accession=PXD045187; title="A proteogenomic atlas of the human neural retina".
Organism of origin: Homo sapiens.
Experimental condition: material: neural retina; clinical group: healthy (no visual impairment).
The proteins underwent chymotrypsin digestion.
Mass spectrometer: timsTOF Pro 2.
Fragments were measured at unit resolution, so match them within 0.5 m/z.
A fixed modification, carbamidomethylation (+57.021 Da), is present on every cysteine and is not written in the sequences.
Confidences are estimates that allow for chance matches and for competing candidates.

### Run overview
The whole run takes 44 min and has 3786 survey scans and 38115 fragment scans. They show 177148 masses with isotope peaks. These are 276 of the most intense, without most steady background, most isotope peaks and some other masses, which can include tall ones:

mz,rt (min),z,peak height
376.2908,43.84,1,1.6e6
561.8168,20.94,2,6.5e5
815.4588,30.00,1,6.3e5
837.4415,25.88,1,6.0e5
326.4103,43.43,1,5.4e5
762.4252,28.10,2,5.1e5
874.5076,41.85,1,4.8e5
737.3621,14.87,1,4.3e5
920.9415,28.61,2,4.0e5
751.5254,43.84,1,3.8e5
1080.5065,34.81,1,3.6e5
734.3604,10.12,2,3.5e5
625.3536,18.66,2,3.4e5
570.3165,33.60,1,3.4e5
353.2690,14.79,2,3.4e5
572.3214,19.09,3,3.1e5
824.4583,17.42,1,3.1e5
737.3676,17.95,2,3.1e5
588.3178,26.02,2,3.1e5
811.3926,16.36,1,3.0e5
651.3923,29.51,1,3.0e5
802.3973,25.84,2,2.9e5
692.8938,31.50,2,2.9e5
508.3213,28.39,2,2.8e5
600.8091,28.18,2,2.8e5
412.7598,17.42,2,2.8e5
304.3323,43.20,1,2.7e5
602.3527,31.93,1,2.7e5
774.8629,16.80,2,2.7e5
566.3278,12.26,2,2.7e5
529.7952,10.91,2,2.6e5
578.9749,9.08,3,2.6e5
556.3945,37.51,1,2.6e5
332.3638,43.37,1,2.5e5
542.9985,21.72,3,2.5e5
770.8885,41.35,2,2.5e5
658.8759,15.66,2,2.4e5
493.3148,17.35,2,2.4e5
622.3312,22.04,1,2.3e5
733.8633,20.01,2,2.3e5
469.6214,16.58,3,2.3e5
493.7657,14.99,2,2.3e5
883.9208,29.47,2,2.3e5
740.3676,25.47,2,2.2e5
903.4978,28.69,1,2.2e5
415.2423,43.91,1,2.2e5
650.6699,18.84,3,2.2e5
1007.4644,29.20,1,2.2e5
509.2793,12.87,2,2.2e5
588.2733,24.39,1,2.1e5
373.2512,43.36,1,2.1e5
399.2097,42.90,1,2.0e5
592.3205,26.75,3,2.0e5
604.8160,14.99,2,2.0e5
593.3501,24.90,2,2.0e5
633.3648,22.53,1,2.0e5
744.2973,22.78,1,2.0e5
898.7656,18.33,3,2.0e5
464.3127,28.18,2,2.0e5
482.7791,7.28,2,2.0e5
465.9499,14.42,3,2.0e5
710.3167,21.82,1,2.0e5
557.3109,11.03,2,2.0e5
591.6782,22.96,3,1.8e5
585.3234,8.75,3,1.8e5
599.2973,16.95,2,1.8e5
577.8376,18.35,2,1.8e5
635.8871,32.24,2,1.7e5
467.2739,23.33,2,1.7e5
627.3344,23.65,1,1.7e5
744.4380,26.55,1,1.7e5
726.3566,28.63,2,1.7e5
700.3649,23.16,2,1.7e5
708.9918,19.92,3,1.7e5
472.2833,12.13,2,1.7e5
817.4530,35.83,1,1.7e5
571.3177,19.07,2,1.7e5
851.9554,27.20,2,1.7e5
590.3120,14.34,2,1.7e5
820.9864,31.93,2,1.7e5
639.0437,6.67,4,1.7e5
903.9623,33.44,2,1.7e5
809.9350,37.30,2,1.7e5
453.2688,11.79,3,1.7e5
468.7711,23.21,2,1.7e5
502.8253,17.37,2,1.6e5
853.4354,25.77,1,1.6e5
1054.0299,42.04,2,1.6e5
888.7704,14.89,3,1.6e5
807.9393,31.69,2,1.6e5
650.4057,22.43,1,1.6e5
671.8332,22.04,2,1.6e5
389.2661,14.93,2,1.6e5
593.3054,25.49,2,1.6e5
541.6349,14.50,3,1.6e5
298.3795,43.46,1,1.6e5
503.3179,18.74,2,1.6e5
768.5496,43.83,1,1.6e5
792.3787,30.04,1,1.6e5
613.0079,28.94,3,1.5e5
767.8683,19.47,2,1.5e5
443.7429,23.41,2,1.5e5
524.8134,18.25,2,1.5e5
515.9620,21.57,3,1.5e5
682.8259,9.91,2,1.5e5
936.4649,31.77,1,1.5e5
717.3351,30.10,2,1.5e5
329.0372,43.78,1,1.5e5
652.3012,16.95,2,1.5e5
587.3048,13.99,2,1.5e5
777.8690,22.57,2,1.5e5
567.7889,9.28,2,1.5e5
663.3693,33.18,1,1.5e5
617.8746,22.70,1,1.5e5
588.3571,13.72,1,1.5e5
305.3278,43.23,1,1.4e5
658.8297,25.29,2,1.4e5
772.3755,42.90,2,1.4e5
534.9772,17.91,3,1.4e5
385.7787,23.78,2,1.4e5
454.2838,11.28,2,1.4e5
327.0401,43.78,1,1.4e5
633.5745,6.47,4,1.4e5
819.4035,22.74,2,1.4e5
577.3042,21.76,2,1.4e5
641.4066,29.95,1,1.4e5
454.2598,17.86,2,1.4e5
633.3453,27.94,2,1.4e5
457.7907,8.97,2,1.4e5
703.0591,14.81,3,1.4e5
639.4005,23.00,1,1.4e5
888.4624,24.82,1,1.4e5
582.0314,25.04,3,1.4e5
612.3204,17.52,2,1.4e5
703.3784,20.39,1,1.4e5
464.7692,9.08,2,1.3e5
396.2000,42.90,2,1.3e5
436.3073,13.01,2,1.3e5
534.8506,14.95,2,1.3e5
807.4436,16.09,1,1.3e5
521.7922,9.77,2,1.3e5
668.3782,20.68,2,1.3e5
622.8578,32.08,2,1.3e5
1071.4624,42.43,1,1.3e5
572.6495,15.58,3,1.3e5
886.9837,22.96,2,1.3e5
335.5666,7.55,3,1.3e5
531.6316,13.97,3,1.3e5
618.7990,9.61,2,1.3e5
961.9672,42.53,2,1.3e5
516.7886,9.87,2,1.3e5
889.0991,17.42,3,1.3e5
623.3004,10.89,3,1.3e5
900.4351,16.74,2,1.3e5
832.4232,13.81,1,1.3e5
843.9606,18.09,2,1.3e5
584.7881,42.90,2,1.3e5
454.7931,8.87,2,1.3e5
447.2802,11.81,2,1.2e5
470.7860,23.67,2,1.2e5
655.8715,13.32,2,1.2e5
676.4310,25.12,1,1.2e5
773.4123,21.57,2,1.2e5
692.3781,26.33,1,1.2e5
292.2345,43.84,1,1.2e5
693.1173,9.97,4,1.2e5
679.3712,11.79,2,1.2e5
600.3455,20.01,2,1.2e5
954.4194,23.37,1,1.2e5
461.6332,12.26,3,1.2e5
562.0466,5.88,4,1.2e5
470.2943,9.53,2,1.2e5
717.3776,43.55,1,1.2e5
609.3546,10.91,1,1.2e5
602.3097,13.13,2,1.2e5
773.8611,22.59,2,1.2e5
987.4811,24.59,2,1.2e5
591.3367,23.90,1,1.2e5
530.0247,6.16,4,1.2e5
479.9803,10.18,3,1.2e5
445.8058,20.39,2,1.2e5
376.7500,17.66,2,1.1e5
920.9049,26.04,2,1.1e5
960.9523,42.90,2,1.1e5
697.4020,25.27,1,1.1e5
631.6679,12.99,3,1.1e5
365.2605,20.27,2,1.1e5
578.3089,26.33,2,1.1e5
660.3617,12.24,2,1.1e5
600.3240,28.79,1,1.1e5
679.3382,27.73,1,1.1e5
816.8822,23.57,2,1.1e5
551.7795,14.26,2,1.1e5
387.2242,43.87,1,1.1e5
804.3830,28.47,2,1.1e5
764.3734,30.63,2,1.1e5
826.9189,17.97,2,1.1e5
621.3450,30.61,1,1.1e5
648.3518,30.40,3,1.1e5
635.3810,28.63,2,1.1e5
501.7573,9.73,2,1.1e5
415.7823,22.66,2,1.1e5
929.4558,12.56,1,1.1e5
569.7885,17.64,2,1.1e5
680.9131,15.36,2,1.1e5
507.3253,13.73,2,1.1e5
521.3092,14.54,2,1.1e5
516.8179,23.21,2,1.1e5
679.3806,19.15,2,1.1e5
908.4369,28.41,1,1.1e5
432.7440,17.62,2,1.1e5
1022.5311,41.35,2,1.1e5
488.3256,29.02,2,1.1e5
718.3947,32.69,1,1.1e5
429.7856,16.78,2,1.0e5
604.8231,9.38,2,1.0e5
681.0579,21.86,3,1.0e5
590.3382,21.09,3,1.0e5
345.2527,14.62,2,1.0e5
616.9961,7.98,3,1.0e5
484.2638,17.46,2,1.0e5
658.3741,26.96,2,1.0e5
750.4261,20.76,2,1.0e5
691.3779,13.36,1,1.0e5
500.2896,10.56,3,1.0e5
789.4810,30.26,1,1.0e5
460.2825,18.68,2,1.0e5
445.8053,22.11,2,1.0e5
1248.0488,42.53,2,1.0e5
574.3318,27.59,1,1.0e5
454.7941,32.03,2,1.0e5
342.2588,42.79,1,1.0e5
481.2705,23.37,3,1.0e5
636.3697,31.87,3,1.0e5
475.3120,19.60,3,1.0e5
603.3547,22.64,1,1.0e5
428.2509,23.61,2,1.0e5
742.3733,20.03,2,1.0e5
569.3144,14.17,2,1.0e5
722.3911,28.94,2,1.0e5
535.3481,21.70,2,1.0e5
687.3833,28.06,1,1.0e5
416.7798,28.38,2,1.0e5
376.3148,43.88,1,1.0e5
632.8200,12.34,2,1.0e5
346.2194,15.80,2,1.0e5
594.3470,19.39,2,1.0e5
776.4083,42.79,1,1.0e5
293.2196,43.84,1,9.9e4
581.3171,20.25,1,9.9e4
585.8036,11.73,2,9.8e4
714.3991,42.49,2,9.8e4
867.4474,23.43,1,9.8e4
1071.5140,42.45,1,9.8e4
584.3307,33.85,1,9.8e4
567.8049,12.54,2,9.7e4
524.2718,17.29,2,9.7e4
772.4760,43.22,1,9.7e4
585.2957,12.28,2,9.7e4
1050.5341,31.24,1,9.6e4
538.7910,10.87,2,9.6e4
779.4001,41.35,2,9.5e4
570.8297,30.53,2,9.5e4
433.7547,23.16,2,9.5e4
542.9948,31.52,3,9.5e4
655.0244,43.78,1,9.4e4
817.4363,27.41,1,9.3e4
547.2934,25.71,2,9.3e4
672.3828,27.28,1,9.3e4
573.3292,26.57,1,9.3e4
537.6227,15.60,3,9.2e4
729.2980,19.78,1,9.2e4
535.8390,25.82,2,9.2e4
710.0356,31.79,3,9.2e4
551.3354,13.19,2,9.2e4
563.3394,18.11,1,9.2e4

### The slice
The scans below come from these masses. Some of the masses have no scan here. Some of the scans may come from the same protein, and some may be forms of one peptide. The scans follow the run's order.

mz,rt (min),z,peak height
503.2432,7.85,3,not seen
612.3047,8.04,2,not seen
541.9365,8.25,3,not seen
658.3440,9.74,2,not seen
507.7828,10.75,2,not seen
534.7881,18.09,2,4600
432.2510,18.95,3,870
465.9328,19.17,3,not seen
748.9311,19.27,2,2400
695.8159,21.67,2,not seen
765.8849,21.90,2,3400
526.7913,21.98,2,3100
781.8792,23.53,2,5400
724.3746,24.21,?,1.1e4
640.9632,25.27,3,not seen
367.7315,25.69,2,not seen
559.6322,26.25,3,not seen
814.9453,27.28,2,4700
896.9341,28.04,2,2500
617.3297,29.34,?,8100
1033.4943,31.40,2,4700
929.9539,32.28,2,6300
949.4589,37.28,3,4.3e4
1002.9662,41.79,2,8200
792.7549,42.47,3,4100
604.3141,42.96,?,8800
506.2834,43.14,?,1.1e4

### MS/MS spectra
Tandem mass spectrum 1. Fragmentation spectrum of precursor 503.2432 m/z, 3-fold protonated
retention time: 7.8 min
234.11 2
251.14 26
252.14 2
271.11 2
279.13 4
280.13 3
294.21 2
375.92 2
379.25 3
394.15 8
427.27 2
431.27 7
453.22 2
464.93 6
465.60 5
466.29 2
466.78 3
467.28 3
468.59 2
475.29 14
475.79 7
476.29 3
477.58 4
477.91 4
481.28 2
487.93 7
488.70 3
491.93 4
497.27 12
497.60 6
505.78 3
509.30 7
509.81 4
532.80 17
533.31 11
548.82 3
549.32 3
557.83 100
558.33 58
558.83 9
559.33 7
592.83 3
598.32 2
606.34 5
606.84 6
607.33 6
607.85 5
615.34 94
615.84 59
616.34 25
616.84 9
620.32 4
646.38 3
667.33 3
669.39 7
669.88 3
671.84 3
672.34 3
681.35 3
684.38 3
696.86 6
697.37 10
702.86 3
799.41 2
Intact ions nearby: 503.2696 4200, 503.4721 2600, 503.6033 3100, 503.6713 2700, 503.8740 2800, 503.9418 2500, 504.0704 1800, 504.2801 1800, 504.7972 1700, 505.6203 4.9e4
Candidate: DYDPNEKSKHKF (0.99)
Peak identities:
557.83 → y9^2+
615.34 → y10^2+
251.14 → a2
475.29 → b8^2+
497.27 → p-H2O^3+
394.15 → b3
431.27 → y3
279.13 → b2
646.38 → y5
294.21 → y2

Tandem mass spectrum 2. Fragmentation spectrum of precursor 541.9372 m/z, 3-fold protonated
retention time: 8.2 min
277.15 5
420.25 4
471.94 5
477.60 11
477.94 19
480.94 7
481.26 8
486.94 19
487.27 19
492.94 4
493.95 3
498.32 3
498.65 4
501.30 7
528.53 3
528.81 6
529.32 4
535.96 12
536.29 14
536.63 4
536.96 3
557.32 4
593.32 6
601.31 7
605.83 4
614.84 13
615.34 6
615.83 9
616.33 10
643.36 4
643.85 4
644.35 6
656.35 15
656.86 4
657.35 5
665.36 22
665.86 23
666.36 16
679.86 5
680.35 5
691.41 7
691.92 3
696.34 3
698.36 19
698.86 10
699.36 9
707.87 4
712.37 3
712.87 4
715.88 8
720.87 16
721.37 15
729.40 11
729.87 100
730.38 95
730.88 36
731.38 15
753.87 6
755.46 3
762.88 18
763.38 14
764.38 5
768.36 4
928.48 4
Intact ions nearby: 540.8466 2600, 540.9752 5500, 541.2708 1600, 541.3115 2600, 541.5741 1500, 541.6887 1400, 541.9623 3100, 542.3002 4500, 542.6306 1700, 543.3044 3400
Candidate: VESREKQAKGDTEF (0.99)
Peak identities:
729.87 → b13^2+
665.36 → b12^2+
698.36 → y12^2+
487.27 → b13^3+
762.88 → y13^2+
720.87 → b13-H2O^2+
656.35 → b12-H2O^2+
536.29 → p-H2O^3+
614.84 → b11^2+
729.40 → b6
601.31 → b5
528.81 → b9^2+
277.15 → y2-H2O
557.32 → b10^2+
928.48 → b8
696.34 → y6
712.37 → b6-NH3

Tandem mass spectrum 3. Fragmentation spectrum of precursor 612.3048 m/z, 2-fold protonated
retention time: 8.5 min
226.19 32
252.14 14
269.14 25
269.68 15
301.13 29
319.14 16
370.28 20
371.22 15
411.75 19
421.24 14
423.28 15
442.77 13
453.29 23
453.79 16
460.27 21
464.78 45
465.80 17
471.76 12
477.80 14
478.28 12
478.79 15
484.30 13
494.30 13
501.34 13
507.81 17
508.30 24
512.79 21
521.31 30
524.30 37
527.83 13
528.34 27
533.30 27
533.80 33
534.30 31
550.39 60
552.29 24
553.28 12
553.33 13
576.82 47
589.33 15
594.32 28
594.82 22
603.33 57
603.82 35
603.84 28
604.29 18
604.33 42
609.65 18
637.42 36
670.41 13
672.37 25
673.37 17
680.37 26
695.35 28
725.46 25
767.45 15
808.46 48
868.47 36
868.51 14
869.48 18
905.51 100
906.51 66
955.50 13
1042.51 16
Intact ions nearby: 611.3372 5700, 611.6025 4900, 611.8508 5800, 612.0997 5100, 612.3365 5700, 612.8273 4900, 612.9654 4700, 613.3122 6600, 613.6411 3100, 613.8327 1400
Candidate: ASCPKKPVSSY (0.99)
Peak identities:
905.51 → y8
906.51 → y8 M+1
603.33 → p-H2O^2+
808.46 → y7
576.82 → y10^2+
868.47 → b8
301.13 → b3-H2O
533.30 → y9^2+
680.37 → y6
269.14 → y2
672.37 → b6
552.29 → y5
453.29 → y8^2+
319.14 → b3
1042.51 → b10
955.50 → b9

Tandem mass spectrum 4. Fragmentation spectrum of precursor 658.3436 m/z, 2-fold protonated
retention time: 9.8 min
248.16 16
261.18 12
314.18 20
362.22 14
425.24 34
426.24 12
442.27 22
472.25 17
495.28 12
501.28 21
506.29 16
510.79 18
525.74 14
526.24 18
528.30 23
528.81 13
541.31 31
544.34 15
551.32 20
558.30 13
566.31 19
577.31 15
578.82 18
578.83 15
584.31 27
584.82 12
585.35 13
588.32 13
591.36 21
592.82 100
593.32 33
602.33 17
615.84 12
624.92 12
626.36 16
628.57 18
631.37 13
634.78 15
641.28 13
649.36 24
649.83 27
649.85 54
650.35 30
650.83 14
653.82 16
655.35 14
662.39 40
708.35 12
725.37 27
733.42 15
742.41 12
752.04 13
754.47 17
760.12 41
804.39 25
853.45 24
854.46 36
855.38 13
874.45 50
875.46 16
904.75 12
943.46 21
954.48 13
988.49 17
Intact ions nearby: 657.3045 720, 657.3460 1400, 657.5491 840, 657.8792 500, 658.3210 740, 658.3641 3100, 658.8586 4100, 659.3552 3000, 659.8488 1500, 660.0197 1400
Candidate: KAQNPDAKTTEL (0.99)
Peak identities:
592.82 → b11^2+
874.45 → y8
662.39 → y6
425.24 → b4-NH3
725.37 → b7
853.45 → b8
649.36 → p-H2O^2+
442.27 → b4
591.36 → y5
988.49 → y9
875.46 → y8 M+1
362.22 → y3
954.48 → b9
708.35 → b7-NH3
261.18 → y2
426.24 → b4-NH3 M+1

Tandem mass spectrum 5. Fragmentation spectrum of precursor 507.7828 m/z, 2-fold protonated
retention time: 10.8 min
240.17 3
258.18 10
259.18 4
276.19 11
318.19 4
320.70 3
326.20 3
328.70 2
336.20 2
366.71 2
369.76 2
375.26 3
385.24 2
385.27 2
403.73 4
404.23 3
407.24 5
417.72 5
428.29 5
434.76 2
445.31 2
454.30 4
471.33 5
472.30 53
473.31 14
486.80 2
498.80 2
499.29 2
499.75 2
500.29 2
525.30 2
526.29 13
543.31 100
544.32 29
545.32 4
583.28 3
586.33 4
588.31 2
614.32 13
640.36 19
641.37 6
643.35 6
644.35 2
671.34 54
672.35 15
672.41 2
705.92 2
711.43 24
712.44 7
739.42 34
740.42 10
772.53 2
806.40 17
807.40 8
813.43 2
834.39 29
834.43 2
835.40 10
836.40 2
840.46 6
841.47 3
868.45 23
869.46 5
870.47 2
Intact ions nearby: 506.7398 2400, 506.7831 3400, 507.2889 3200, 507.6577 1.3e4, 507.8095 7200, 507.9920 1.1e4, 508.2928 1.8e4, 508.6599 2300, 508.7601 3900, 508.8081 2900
Candidate: RGTLDPVEK (0.90)
Peak identities:
543.31 → b5
472.30 → y4
739.42 → b7
544.32 → b5 M+1
711.43 → a7
868.45 → b8
640.36 → b6
473.31 → y4 M+1
526.29 → b5-NH3
276.19 → y2
740.42 → b7 M+1
258.18 → y2-H2O
641.37 → b6 M+1
869.46 → b8 M+1
428.29 → b4
454.30 → y4-H2O
375.26 → y3
525.30 → b5-H2O

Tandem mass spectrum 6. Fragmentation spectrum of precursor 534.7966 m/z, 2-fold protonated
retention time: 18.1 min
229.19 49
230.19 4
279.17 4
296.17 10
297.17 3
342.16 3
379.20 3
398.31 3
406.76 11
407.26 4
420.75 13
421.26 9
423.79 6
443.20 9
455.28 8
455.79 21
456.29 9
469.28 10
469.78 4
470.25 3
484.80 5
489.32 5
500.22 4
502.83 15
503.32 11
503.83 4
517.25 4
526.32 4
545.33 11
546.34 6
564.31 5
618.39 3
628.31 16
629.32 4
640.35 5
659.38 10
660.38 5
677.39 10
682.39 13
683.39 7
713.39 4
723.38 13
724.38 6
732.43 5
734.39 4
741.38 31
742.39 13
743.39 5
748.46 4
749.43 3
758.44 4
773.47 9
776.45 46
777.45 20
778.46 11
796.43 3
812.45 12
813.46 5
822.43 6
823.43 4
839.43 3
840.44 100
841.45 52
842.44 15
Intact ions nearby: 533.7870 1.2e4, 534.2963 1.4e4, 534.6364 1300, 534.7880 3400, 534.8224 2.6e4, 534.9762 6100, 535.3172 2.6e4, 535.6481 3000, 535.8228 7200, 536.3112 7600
Candidate: TGHM(ox)GKLVPL (0.99)
Peak identities:
840.44 → b8
841.45 → b8 M+1
229.19 → y2
741.38 → b7
455.79 → y8^2+
628.31 → b6
723.38 → b7-H2O
420.75 → b8^2+
742.39 → b7 M+1
812.45 → a8
469.28 → b9^2+
296.17 → b3
773.47 → y7
443.20 → b4
822.43 → b8-H2O
629.32 → b6 M+1
500.22 → b5
713.39 → a7

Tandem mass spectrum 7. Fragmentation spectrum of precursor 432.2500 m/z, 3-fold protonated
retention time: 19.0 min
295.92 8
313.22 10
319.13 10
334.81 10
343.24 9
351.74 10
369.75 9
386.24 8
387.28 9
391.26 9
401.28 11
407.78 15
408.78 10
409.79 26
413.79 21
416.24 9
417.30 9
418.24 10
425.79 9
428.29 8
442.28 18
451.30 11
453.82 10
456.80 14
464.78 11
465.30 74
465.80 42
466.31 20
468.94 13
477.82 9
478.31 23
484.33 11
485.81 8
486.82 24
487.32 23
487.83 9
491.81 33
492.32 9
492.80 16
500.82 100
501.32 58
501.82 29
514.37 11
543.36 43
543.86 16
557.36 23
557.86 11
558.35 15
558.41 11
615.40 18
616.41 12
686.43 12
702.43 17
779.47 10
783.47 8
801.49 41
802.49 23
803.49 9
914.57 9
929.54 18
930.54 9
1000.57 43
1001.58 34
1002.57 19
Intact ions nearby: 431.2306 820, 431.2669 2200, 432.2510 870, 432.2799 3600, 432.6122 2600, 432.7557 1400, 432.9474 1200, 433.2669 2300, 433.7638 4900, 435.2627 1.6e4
Candidate: KKGSITSVQAIY (0.99)
Peak identities:
500.82 → b10^2+
465.30 → b9^2+
1000.57 → b10
801.49 → b8
1001.58 → b10 M+1
491.81 → b10-H2O^2+
557.36 → b11^2+
802.49 → b8 M+1
929.54 → b9
615.40 → b6
702.43 → b7
514.37 → b5
401.28 → b4 or b8^2+
351.74 → b7^2+
930.54 → b9 M+1
783.47 → b8-H2O

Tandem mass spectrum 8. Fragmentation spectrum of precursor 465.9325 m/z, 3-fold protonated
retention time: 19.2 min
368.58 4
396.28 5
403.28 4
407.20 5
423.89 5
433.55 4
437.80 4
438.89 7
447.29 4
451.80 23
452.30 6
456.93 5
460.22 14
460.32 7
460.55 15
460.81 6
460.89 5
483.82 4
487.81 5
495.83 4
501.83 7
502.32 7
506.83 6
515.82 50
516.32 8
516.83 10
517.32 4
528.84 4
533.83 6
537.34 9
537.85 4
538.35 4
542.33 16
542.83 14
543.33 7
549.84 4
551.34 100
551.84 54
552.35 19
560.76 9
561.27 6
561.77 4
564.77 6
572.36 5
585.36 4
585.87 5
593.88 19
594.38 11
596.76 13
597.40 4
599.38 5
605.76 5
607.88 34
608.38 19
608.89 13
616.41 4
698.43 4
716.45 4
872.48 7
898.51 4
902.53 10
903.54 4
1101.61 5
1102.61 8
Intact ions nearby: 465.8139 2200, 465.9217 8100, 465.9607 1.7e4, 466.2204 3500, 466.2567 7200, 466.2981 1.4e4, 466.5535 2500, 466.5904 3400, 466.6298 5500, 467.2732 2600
Compared with scan 7, the neutral mass is about 101.05 Da heavier. Shifted by that mass, divided by the ion's charge: scan 7's b6 to 716.45 (b7 here), b8 to 902.53 (b9 here), b9^2+ to 515.82 (b10^2+ here), b10 to 1101.61 (b11 here), b10^2+ to 551.34 (b11^2+ here).
Candidate: TKKGSITSVQAIY (0.99)
Peak identities:
551.34 → b11^2+
515.82 → b10^2+
607.88 → b12^2+
451.80 → b9^2+
542.33 → b11-H2O^2+
460.22 → p-H2O^3+
902.53 → b9
502.32 → b5
1101.61 → b11
903.54 → b9 M+1
716.45 → b7

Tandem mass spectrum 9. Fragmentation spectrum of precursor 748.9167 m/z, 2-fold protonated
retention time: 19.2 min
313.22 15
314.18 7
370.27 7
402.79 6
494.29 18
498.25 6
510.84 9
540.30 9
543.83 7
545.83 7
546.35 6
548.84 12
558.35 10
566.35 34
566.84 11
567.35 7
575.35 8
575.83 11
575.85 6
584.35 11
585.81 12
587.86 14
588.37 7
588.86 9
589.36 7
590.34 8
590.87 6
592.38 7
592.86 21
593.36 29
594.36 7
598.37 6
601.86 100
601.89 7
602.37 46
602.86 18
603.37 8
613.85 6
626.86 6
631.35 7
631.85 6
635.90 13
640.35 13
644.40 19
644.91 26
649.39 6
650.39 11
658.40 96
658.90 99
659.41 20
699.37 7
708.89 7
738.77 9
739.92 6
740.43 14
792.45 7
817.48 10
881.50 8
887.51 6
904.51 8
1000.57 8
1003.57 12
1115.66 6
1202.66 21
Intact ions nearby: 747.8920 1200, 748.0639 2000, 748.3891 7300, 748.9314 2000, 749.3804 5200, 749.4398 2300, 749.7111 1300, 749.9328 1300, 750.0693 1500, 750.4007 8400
Compared with scan 8, the neutral mass is about 101.04 Da heavier. Moved by the same mass, divided by the ion's charge: scan 8's b5 to 603.37 (b6 here), b7 to 817.48 (b8 here), b9 to 1003.57 (b10 here), b10^2+ to 566.35 (b11^2+ here), b11 to 1202.66 (b12 here).
Candidate: TTKKGSITSVQAIY (0.99)
Peak identities:
601.86 → b12^2+
658.40 → b13^2+
566.35 → b11^2+
593.36 → y5
1202.66 → b12
494.29 → y4
313.22 → b3-H2O
1003.57 → b10
817.48 → b8
575.35 → a6 or y5-H2O
603.37 → b6
904.51 → b9
594.36 → y5 M+1
699.37 → b7-NH3
498.25 → b5-H2O
887.51 → b9-NH3

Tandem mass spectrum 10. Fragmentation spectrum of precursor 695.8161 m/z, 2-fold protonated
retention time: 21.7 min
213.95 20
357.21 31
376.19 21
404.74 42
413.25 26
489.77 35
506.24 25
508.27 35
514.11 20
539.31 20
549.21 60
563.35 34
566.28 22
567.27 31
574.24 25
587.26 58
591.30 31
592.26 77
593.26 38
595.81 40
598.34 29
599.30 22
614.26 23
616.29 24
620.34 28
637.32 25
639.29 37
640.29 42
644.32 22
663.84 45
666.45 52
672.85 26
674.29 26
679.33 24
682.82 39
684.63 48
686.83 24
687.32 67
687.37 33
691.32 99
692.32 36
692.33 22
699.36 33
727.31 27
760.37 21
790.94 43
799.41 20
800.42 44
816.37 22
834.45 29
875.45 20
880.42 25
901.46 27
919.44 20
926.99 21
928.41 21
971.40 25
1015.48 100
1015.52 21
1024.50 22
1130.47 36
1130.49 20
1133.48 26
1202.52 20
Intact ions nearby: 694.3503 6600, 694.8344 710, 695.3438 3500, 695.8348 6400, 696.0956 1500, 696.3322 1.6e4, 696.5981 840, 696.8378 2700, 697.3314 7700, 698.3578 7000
Candidate: IM(ox)DPNIVGSEHY (0.99)
Peak identities:
1015.48 → y9
691.32 → y6
592.26 → y5
587.26 → b5
593.26 → y5 M+1
639.29 → y11^2+
1130.47 → y10
692.32 → y6 M+1
508.27 → y9^2+
901.46 → y8-NH3
574.24 → y5-H2O
686.83 → p-H2O^2+
376.19 → b3
799.41 → b7

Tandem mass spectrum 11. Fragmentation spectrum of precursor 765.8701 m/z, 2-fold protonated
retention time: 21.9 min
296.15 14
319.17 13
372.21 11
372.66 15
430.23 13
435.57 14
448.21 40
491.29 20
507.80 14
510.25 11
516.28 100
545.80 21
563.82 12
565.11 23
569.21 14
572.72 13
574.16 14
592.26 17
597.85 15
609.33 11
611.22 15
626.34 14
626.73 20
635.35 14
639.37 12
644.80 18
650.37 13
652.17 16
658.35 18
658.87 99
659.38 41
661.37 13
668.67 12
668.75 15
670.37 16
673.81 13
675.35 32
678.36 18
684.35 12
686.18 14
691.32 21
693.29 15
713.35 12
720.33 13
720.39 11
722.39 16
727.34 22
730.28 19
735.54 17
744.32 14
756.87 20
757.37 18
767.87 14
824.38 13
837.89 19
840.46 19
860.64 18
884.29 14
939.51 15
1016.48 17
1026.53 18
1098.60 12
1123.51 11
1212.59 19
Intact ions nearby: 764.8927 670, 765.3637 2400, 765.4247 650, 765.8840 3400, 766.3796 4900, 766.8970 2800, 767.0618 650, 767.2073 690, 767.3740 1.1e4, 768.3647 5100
Relative to scan 10, this peptide measures about 140.11 Da heavier. Recurring here: scan 10's y5 and y6. Shifted by that mass: that scan's b3 to 516.28 (b4 here), b5 to 727.34 (b6 here), b7 to 939.51 (b8 here).
Candidate: RIMDPNIVGSEHY (0.99)
Peak identities:
516.28 → b4
448.21 → y3
675.35 → b12^2+
727.34 → b6
691.32 → y6
756.87 → p-H2O^2+
840.46 → b7
1212.59 → b11
592.26 → y5
939.51 → b8
430.23 → y3-H2O
319.17 → y2

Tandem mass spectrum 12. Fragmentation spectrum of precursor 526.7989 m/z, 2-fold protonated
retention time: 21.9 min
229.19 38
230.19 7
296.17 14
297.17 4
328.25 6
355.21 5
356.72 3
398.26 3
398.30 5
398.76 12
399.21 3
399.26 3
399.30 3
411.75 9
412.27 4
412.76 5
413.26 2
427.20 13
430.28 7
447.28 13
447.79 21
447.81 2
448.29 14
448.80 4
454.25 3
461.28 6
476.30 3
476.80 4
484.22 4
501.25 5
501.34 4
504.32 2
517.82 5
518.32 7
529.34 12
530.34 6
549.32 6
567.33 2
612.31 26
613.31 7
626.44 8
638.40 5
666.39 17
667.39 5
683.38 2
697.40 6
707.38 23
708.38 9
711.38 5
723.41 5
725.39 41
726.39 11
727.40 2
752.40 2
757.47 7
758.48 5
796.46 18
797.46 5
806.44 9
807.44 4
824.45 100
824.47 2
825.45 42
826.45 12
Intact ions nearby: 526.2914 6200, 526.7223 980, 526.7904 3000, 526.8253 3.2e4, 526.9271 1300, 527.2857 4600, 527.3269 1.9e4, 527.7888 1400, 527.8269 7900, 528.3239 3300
Relative to scan 6, this peptide measures about 16.00 Da lighter. The peaks in common include scan 6's b3 and y2. Shifted by that mass: that scan's b4 to 427.20, b5 to 484.22, b6 to 612.31, b7 to 725.39, b8 to 824.45.
Candidate: TGHMGKLVPL (0.99)
Peak identities:
824.45 → b8
725.39 → b7
229.19 → y2
612.31 → b6
707.38 → b7-H2O
447.79 → y8^2+
796.46 → a8
296.17 → b3
427.20 → b4
726.39 → b7 M+1
806.44 → b8-H2O
626.44 → y6
613.31 → b6 M+1
757.47 → y7
697.40 → a7
328.25 → y3
484.22 → b5

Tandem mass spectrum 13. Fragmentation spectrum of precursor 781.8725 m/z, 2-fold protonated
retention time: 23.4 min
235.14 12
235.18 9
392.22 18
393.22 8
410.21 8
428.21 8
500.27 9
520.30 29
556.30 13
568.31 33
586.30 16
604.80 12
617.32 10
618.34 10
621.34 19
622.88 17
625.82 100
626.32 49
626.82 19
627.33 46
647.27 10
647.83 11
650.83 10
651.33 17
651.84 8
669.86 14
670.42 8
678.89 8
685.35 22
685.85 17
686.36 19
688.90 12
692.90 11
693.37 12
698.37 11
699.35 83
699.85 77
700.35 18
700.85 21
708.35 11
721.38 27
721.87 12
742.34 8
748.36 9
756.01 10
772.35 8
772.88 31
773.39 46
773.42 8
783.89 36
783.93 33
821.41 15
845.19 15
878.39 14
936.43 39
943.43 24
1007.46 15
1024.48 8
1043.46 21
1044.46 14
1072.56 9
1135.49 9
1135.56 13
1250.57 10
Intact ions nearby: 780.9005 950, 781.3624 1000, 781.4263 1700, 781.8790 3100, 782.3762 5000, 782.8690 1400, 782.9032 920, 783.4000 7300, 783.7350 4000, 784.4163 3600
Candidate: YVEKTAEDAKDFF (0.99)
Peak identities:
625.82 → b11^2+
699.35 → b12^2+
627.33 → y5
936.43 → b8
568.31 → b10^2+
772.88 → p-H2O^2+
520.30 → b4
1043.46 → y9
621.34 → b5
392.22 → b3
586.30 → y10^2+
1007.46 → b9
821.41 → b7
1044.46 → y9 M+1
556.30 → y4
1135.56 → b10
235.14 → a2
1250.57 → b11
650.83 → y11^2+
410.21 → y3-H2O
742.34 → y6
428.21 → y3

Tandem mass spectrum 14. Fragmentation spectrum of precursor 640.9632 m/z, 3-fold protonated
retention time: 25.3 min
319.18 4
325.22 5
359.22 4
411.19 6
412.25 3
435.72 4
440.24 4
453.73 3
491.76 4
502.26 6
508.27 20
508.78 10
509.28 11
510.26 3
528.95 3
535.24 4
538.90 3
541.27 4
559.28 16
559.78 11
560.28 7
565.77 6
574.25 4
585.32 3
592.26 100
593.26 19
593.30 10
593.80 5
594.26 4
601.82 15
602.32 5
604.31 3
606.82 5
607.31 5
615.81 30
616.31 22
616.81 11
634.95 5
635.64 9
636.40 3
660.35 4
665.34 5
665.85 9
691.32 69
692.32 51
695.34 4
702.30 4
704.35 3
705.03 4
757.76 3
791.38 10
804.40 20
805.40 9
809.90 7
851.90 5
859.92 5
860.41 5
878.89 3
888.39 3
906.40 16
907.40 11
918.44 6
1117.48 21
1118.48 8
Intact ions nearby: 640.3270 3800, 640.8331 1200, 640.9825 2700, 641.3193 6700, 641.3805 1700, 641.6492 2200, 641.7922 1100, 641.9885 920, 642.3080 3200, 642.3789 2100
Against scan 11, the neutral mass is about 390.14 Da heavier. Shared peaks include scan 11's y2, y5 and y6. Shifted by that mass: that scan's b4 to 906.40 (b8 here), b6 to 1117.48 (b10 here).
Candidate: DSTSRIMDPNIVGSEHY (0.99)
Peak identities:
592.26 → y5
691.32 → y6
615.81 → b11^2+
1117.48 → b10
804.40 → y7
508.27 → y9^2+
593.26 → y5 M+1
906.40 → b8
559.28 → b10^2+
907.40 → b8 M+1
791.38 → b7
805.40 → y7 M+1
1118.48 → b10 M+1
918.44 → y8
502.26 → b9^2+
565.77 → y10^2+
859.92 → y15^2+
665.34 → b12^2+
660.35 → b6
535.24 → y4
574.25 → y5-H2O
319.18 → y2
888.39 → b8-H2O
453.73 → b8^2+

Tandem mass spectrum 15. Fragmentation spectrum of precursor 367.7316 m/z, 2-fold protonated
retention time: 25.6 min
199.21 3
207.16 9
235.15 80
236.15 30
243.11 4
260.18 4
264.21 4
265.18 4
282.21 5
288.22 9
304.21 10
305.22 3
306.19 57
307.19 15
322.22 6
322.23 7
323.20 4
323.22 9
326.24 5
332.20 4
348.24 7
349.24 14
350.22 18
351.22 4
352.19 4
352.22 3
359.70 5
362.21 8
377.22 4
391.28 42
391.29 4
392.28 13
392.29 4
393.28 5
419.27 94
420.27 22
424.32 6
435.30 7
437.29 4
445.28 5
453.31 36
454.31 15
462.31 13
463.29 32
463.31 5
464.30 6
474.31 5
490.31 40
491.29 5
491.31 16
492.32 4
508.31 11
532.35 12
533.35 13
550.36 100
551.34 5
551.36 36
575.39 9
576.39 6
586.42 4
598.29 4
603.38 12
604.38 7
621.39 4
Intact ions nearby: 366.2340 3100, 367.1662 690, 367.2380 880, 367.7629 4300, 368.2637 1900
Candidate: unidentified

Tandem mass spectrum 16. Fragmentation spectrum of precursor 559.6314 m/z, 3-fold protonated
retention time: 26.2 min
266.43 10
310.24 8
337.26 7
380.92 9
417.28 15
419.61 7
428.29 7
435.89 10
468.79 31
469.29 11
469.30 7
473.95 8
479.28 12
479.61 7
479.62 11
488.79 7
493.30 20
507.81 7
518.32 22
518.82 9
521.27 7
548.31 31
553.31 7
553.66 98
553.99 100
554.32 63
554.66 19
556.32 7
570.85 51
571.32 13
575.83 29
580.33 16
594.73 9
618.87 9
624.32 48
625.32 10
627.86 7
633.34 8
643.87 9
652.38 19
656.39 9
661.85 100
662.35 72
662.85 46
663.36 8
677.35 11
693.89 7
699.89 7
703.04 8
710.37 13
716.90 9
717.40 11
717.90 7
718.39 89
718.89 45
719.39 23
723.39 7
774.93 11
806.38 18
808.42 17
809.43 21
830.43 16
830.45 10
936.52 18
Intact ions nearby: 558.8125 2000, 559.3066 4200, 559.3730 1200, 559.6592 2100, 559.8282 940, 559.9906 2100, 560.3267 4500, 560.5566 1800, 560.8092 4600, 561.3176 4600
Candidate: QLIGDDVKVERIEY (0.99)
Peak identities:
553.99 → p-H2O^3+
661.85 → y11^2+
718.39 → y12^2+
624.32 → b6-H2O or y10-H2O^2+
468.79 → y7^2+
575.83 → y9^2+
518.32 → y8^2+
936.52 → y7
808.42 → y6
580.33 → y4
774.93 → y13^2+
633.34 → y10^2+
479.61 → y12^3+
723.39 → b7-H2O
337.26 → b3-H2O

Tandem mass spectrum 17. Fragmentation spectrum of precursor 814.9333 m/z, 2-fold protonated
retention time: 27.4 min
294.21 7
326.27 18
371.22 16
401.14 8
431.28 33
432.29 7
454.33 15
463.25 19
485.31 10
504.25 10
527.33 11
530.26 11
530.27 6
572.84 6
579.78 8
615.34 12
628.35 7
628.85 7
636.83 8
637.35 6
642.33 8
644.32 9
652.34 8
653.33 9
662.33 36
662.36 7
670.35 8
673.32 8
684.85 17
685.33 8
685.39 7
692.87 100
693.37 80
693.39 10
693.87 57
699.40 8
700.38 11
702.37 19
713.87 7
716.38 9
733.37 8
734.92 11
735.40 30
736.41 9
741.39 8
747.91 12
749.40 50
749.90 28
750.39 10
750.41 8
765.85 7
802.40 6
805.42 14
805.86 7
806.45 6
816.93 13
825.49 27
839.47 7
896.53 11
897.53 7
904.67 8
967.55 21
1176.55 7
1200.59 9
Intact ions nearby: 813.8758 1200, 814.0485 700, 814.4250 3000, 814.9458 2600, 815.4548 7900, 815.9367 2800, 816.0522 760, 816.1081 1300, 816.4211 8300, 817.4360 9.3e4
Candidate: LLVQGKGEAACQELL (0.99)
Peak identities:
692.87 → b13^2+ or y13-H2O^2+
749.40 → b14^2+ or y14-H2O^2+
662.33 → y5
825.49 → b8
967.55 → b10
326.27 → b3
454.33 → b4
896.53 → b9
485.31 → y4-NH3
716.38 → y6-NH3
644.32 → y5-H2O
733.37 → y6
652.34 → y12^2+
897.53 → b9 M+1
628.35 → b12^2+
805.86 → p-H2O^2+

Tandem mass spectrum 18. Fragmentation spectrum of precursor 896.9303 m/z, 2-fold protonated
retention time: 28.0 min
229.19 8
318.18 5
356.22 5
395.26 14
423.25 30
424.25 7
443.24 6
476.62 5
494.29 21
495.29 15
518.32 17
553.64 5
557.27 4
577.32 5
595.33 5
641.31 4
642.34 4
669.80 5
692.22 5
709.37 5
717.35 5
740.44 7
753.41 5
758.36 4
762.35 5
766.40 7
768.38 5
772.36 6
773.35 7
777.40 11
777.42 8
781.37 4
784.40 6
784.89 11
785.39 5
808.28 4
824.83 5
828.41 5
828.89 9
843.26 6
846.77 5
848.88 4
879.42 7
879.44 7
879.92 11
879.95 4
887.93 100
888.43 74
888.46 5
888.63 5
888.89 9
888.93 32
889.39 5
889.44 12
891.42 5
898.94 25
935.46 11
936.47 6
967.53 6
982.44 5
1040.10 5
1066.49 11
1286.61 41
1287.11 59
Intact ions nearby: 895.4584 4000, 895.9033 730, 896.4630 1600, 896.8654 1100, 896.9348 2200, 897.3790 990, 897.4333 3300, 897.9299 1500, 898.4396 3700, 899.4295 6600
Candidate: QPTLATDMGTMQERIT (0.80)
Peak identities:
887.93 → p-H2O^2+
423.25 → b4-NH3
494.29 → b5-NH3
518.32 → y4
1066.49 → y9
777.40 → y6
935.46 → y8
424.25 → b4-NH3 M+1
936.47 → y8 M+1
784.40 → y14^2+
595.33 → b6-NH3
709.37 → b7-H2O

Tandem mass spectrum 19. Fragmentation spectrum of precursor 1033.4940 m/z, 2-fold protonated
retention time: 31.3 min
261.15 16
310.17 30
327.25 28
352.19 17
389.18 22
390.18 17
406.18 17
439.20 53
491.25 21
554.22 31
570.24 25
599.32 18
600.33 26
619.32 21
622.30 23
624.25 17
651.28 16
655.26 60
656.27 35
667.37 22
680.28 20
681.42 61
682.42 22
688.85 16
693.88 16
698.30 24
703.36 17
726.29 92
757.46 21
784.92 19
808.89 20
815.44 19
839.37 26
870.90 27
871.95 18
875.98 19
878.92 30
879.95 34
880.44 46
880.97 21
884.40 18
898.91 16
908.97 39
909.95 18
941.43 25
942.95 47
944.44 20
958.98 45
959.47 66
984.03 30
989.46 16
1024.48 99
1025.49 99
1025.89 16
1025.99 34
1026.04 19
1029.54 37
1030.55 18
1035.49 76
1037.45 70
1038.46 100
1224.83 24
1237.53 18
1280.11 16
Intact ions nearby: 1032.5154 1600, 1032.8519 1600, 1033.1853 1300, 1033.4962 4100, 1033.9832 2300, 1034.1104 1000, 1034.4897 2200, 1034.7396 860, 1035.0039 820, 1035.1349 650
Candidate: GRIPSAVGYQPTLATDMGTM (0.90)
Peak identities:
1024.48 → p-H2O^2+
726.29 → y7
1037.45 → y10
681.42 → b7
655.26 → y6
439.20 → y4
958.98 → b19^2+
1029.54 → b10
879.95 → b17^2+
554.22 → y5
310.17 → b3-NH3
327.25 → b3
839.37 → y8
682.42 → b7 M+1
884.40 → b9-NH3
1030.55 → b10 M+1
406.18 → b4-H2O

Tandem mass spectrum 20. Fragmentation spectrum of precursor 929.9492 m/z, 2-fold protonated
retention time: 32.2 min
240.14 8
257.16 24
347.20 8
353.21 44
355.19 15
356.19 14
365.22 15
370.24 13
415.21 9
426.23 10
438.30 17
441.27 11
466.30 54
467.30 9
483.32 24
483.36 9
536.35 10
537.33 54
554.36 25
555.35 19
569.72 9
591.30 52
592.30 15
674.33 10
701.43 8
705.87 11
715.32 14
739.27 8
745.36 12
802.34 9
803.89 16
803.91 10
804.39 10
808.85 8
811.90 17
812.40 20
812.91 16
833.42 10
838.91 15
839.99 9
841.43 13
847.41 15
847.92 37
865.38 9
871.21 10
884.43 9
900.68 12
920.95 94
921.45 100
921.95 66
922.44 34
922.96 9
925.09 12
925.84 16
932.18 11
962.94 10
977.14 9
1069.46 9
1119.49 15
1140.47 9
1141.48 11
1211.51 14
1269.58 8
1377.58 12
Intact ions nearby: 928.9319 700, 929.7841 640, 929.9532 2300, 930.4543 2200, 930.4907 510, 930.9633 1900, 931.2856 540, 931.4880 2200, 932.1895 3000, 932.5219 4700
Candidate: QQILAGEYDHLPEQAF (0.99)
Peak identities:
920.95 → p-H2O^2+
466.30 → b4-NH3
537.33 → b5-NH3
591.30 → y5
353.21 → b3-NH3
554.36 → b5
257.16 → b2
483.32 → b4
592.30 → y5 M+1
1119.49 → y9
365.22 → y3
370.24 → b3
841.43 → y7
745.36 → y13^2+
536.35 → b5-H2O
467.30 → b4-NH3 M+1
240.14 → b2-NH3
347.20 → y3-H2O

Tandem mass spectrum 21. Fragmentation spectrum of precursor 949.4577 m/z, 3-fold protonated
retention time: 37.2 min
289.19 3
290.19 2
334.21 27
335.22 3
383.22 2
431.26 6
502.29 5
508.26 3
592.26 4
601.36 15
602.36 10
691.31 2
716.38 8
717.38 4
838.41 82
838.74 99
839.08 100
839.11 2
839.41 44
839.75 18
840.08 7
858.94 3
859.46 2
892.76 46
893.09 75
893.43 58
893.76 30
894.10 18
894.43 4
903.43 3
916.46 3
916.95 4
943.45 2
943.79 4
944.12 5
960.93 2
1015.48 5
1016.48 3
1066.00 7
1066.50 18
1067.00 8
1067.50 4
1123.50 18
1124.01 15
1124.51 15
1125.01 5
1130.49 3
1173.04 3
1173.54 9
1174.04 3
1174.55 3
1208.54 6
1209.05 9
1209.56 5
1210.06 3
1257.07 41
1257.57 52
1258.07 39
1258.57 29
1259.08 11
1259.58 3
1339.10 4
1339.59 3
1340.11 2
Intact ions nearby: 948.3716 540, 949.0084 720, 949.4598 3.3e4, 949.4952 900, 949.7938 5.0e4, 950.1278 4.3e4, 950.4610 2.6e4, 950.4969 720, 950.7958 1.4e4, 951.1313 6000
Against scan 14, the neutral mass is about 925.48 Da heavier. Recurring here: scan 14's y5, y6 and y9^2+. Moved by the same mass, divided by the ion's charge: scan 14's b8^2+ to 916.46 (b17^2+ here).
Candidate: GIYPAVDPLDSTSRIMDPNIVGSEHY (0.90)
Peak identities:
838.74 → y23^3+
893.09 → y24^3+
1257.57 → y23^2+
334.21 → b3
1123.50 → y20^2+
1066.50 → y19^2+
601.36 → b6
1209.05 → y22^2+
1173.54 → y21^2+
716.38 → b7
431.26 → b4
502.29 → b5
1015.48 → y9
592.26 → y5
717.38 → b7 M+1
1130.49 → y10
903.43 → y16^2+
916.46 → b17^2+
858.94 → b16^2+
1016.48 → y9 M+1
508.26 → y9^2+
960.93 → y17^2+
691.31 → y6

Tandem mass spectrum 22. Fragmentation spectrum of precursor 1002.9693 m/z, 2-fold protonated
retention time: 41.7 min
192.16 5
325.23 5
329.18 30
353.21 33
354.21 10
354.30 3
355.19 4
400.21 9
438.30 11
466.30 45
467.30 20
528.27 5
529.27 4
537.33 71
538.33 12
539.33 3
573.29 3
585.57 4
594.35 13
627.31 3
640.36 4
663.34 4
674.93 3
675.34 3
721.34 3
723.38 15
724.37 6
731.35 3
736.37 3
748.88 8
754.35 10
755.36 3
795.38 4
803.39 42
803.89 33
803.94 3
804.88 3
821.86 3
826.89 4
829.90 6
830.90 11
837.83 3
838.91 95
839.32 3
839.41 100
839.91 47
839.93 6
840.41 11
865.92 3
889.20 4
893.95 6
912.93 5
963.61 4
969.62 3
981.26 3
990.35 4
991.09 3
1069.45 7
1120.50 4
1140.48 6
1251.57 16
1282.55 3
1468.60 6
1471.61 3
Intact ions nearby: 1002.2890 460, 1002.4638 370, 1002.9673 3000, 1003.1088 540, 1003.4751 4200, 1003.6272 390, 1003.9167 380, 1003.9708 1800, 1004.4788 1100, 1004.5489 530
Candidate: (pyro)-QQILAGEYDHLPEQAFY (0.99)
Peak identities:
838.91 → b15^2+
537.33 → b5
466.30 → b4
803.39 → b14^2+
353.21 → b3
329.18 → y2
1251.57 → b11
723.38 → b7
594.35 → b6
538.33 → b5 M+1
438.30 → a4
354.21 → b3 M+1
754.35 → y6
400.21 → y3
1468.60 → y12
724.37 → b7 M+1
325.23 → a3
528.27 → y4
1120.50 → b10-H2O
826.89 → y14^2+
640.36 → y5-NH3
736.37 → y6-H2O
755.36 → y6 M+1
1282.55 → y10

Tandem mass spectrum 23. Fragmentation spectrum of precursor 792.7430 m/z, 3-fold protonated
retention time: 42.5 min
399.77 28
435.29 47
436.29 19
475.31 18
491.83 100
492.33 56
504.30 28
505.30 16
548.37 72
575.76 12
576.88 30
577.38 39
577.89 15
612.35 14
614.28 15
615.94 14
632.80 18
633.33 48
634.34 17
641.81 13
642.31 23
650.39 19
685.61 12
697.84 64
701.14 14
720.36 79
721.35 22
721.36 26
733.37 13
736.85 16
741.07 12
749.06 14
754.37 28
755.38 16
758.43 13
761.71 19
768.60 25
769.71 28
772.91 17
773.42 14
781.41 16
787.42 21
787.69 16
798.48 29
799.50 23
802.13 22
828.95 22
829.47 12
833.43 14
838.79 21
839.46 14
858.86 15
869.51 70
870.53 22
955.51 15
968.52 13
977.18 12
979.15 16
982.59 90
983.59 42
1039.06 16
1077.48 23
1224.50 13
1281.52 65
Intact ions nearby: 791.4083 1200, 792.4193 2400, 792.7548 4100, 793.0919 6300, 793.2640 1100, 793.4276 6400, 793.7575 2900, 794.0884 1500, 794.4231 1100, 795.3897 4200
Candidate: KSLQDIIAILGM(ox)DELSEEDKL (0.99)
Peak identities:
491.83 → b9^2+
982.59 → b9
720.36 → y6
548.37 → b10^2+
869.51 → b8
1281.52 → y11
697.84 → y12^2+
633.33 → y5
435.29 → b8^2+
983.59 → b9 M+1
576.88 → b11^2+
798.48 → b7
399.77 → b7^2+
754.37 → y13^2+
504.30 → y4
1077.48 → y9
721.35 → y6 M+1
870.53 → b8 M+1
828.95 → b15^2+
650.39 → b12^2+
634.34 → y5 M+1
833.43 → y7
1224.50 → y10

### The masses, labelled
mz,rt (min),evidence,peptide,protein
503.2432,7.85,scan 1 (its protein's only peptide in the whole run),DYDPNEKSKHKF,VAPA (or a close relative) (rests on one peptide)
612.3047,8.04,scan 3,ASCPKKPVSSY,TFAM
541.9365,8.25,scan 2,VESREKQAKGDTEF,CACYBP
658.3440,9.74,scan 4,KAQNPDAKTTEL,TFAM
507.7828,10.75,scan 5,RGTLDPVEK,-
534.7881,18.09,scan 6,TGHM(ox)GKLVPL,ATP5F1B
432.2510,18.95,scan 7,KKGSITSVQAIY,ATP5F1B
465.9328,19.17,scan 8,TKKGSITSVQAIY,ATP5F1B
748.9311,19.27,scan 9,TTKKGSITSVQAIY,ATP5F1B
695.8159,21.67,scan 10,IM(ox)DPNIVGSEHY,ATP5F1B
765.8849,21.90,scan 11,RIMDPNIVGSEHY,ATP5F1B
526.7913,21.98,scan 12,TGHMGKLVPL,ATP5F1B
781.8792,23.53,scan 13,YVEKTAEDAKDFF,PFDN5
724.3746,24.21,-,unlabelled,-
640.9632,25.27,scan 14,DSTSRIMDPNIVGSEHY,ATP5F1B
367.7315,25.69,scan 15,unlabelled,-
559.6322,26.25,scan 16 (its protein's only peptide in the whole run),QLIGDDVKVERIEY,VPS29 (rests on one peptide)
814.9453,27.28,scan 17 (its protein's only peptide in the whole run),LLVQGKGEAACQELL,NOL3 (rests on one peptide)
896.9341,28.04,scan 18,QPTLATDMGTMQERIT (uncertain),"ATP5F1B, if the peptide is right"
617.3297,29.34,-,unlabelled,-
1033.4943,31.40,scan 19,GRIPSAVGYQPTLATDMGTM,ATP5F1B
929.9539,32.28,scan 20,QQILAGEYDHLPEQAF,ATP5F1B
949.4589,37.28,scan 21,GIYPAVDPLDSTSRIMDPNIVGSEHY,ATP5F1B
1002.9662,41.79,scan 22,(pyro)-QQILAGEYDHLPEQAFY,ATP5F1B
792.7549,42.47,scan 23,KSLQDIIAILGM(ox)DELSEEDKL,ATP5F1B
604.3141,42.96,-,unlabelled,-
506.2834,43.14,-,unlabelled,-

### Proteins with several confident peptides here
- Scans 3 and 4: 2 peptides of Transcription factor A, mitochondrial (TFAM, Q00059). These scans cover residues 47-57 and 69-80 of its 246 residues.
- Scans 6, 7, 8, 9, 10, 11, 12, 14, 19, 20, 21, 22 and 23: 12 peptides of ATP synthase F(1) complex subunit beta, mitochondrial (ATP5F1B, P06576). These scans cover residues 323-342, 348-361, 393-418, 432-452, 475-484 and 492-508 of its 529 residues. Scan 18 may belong here too.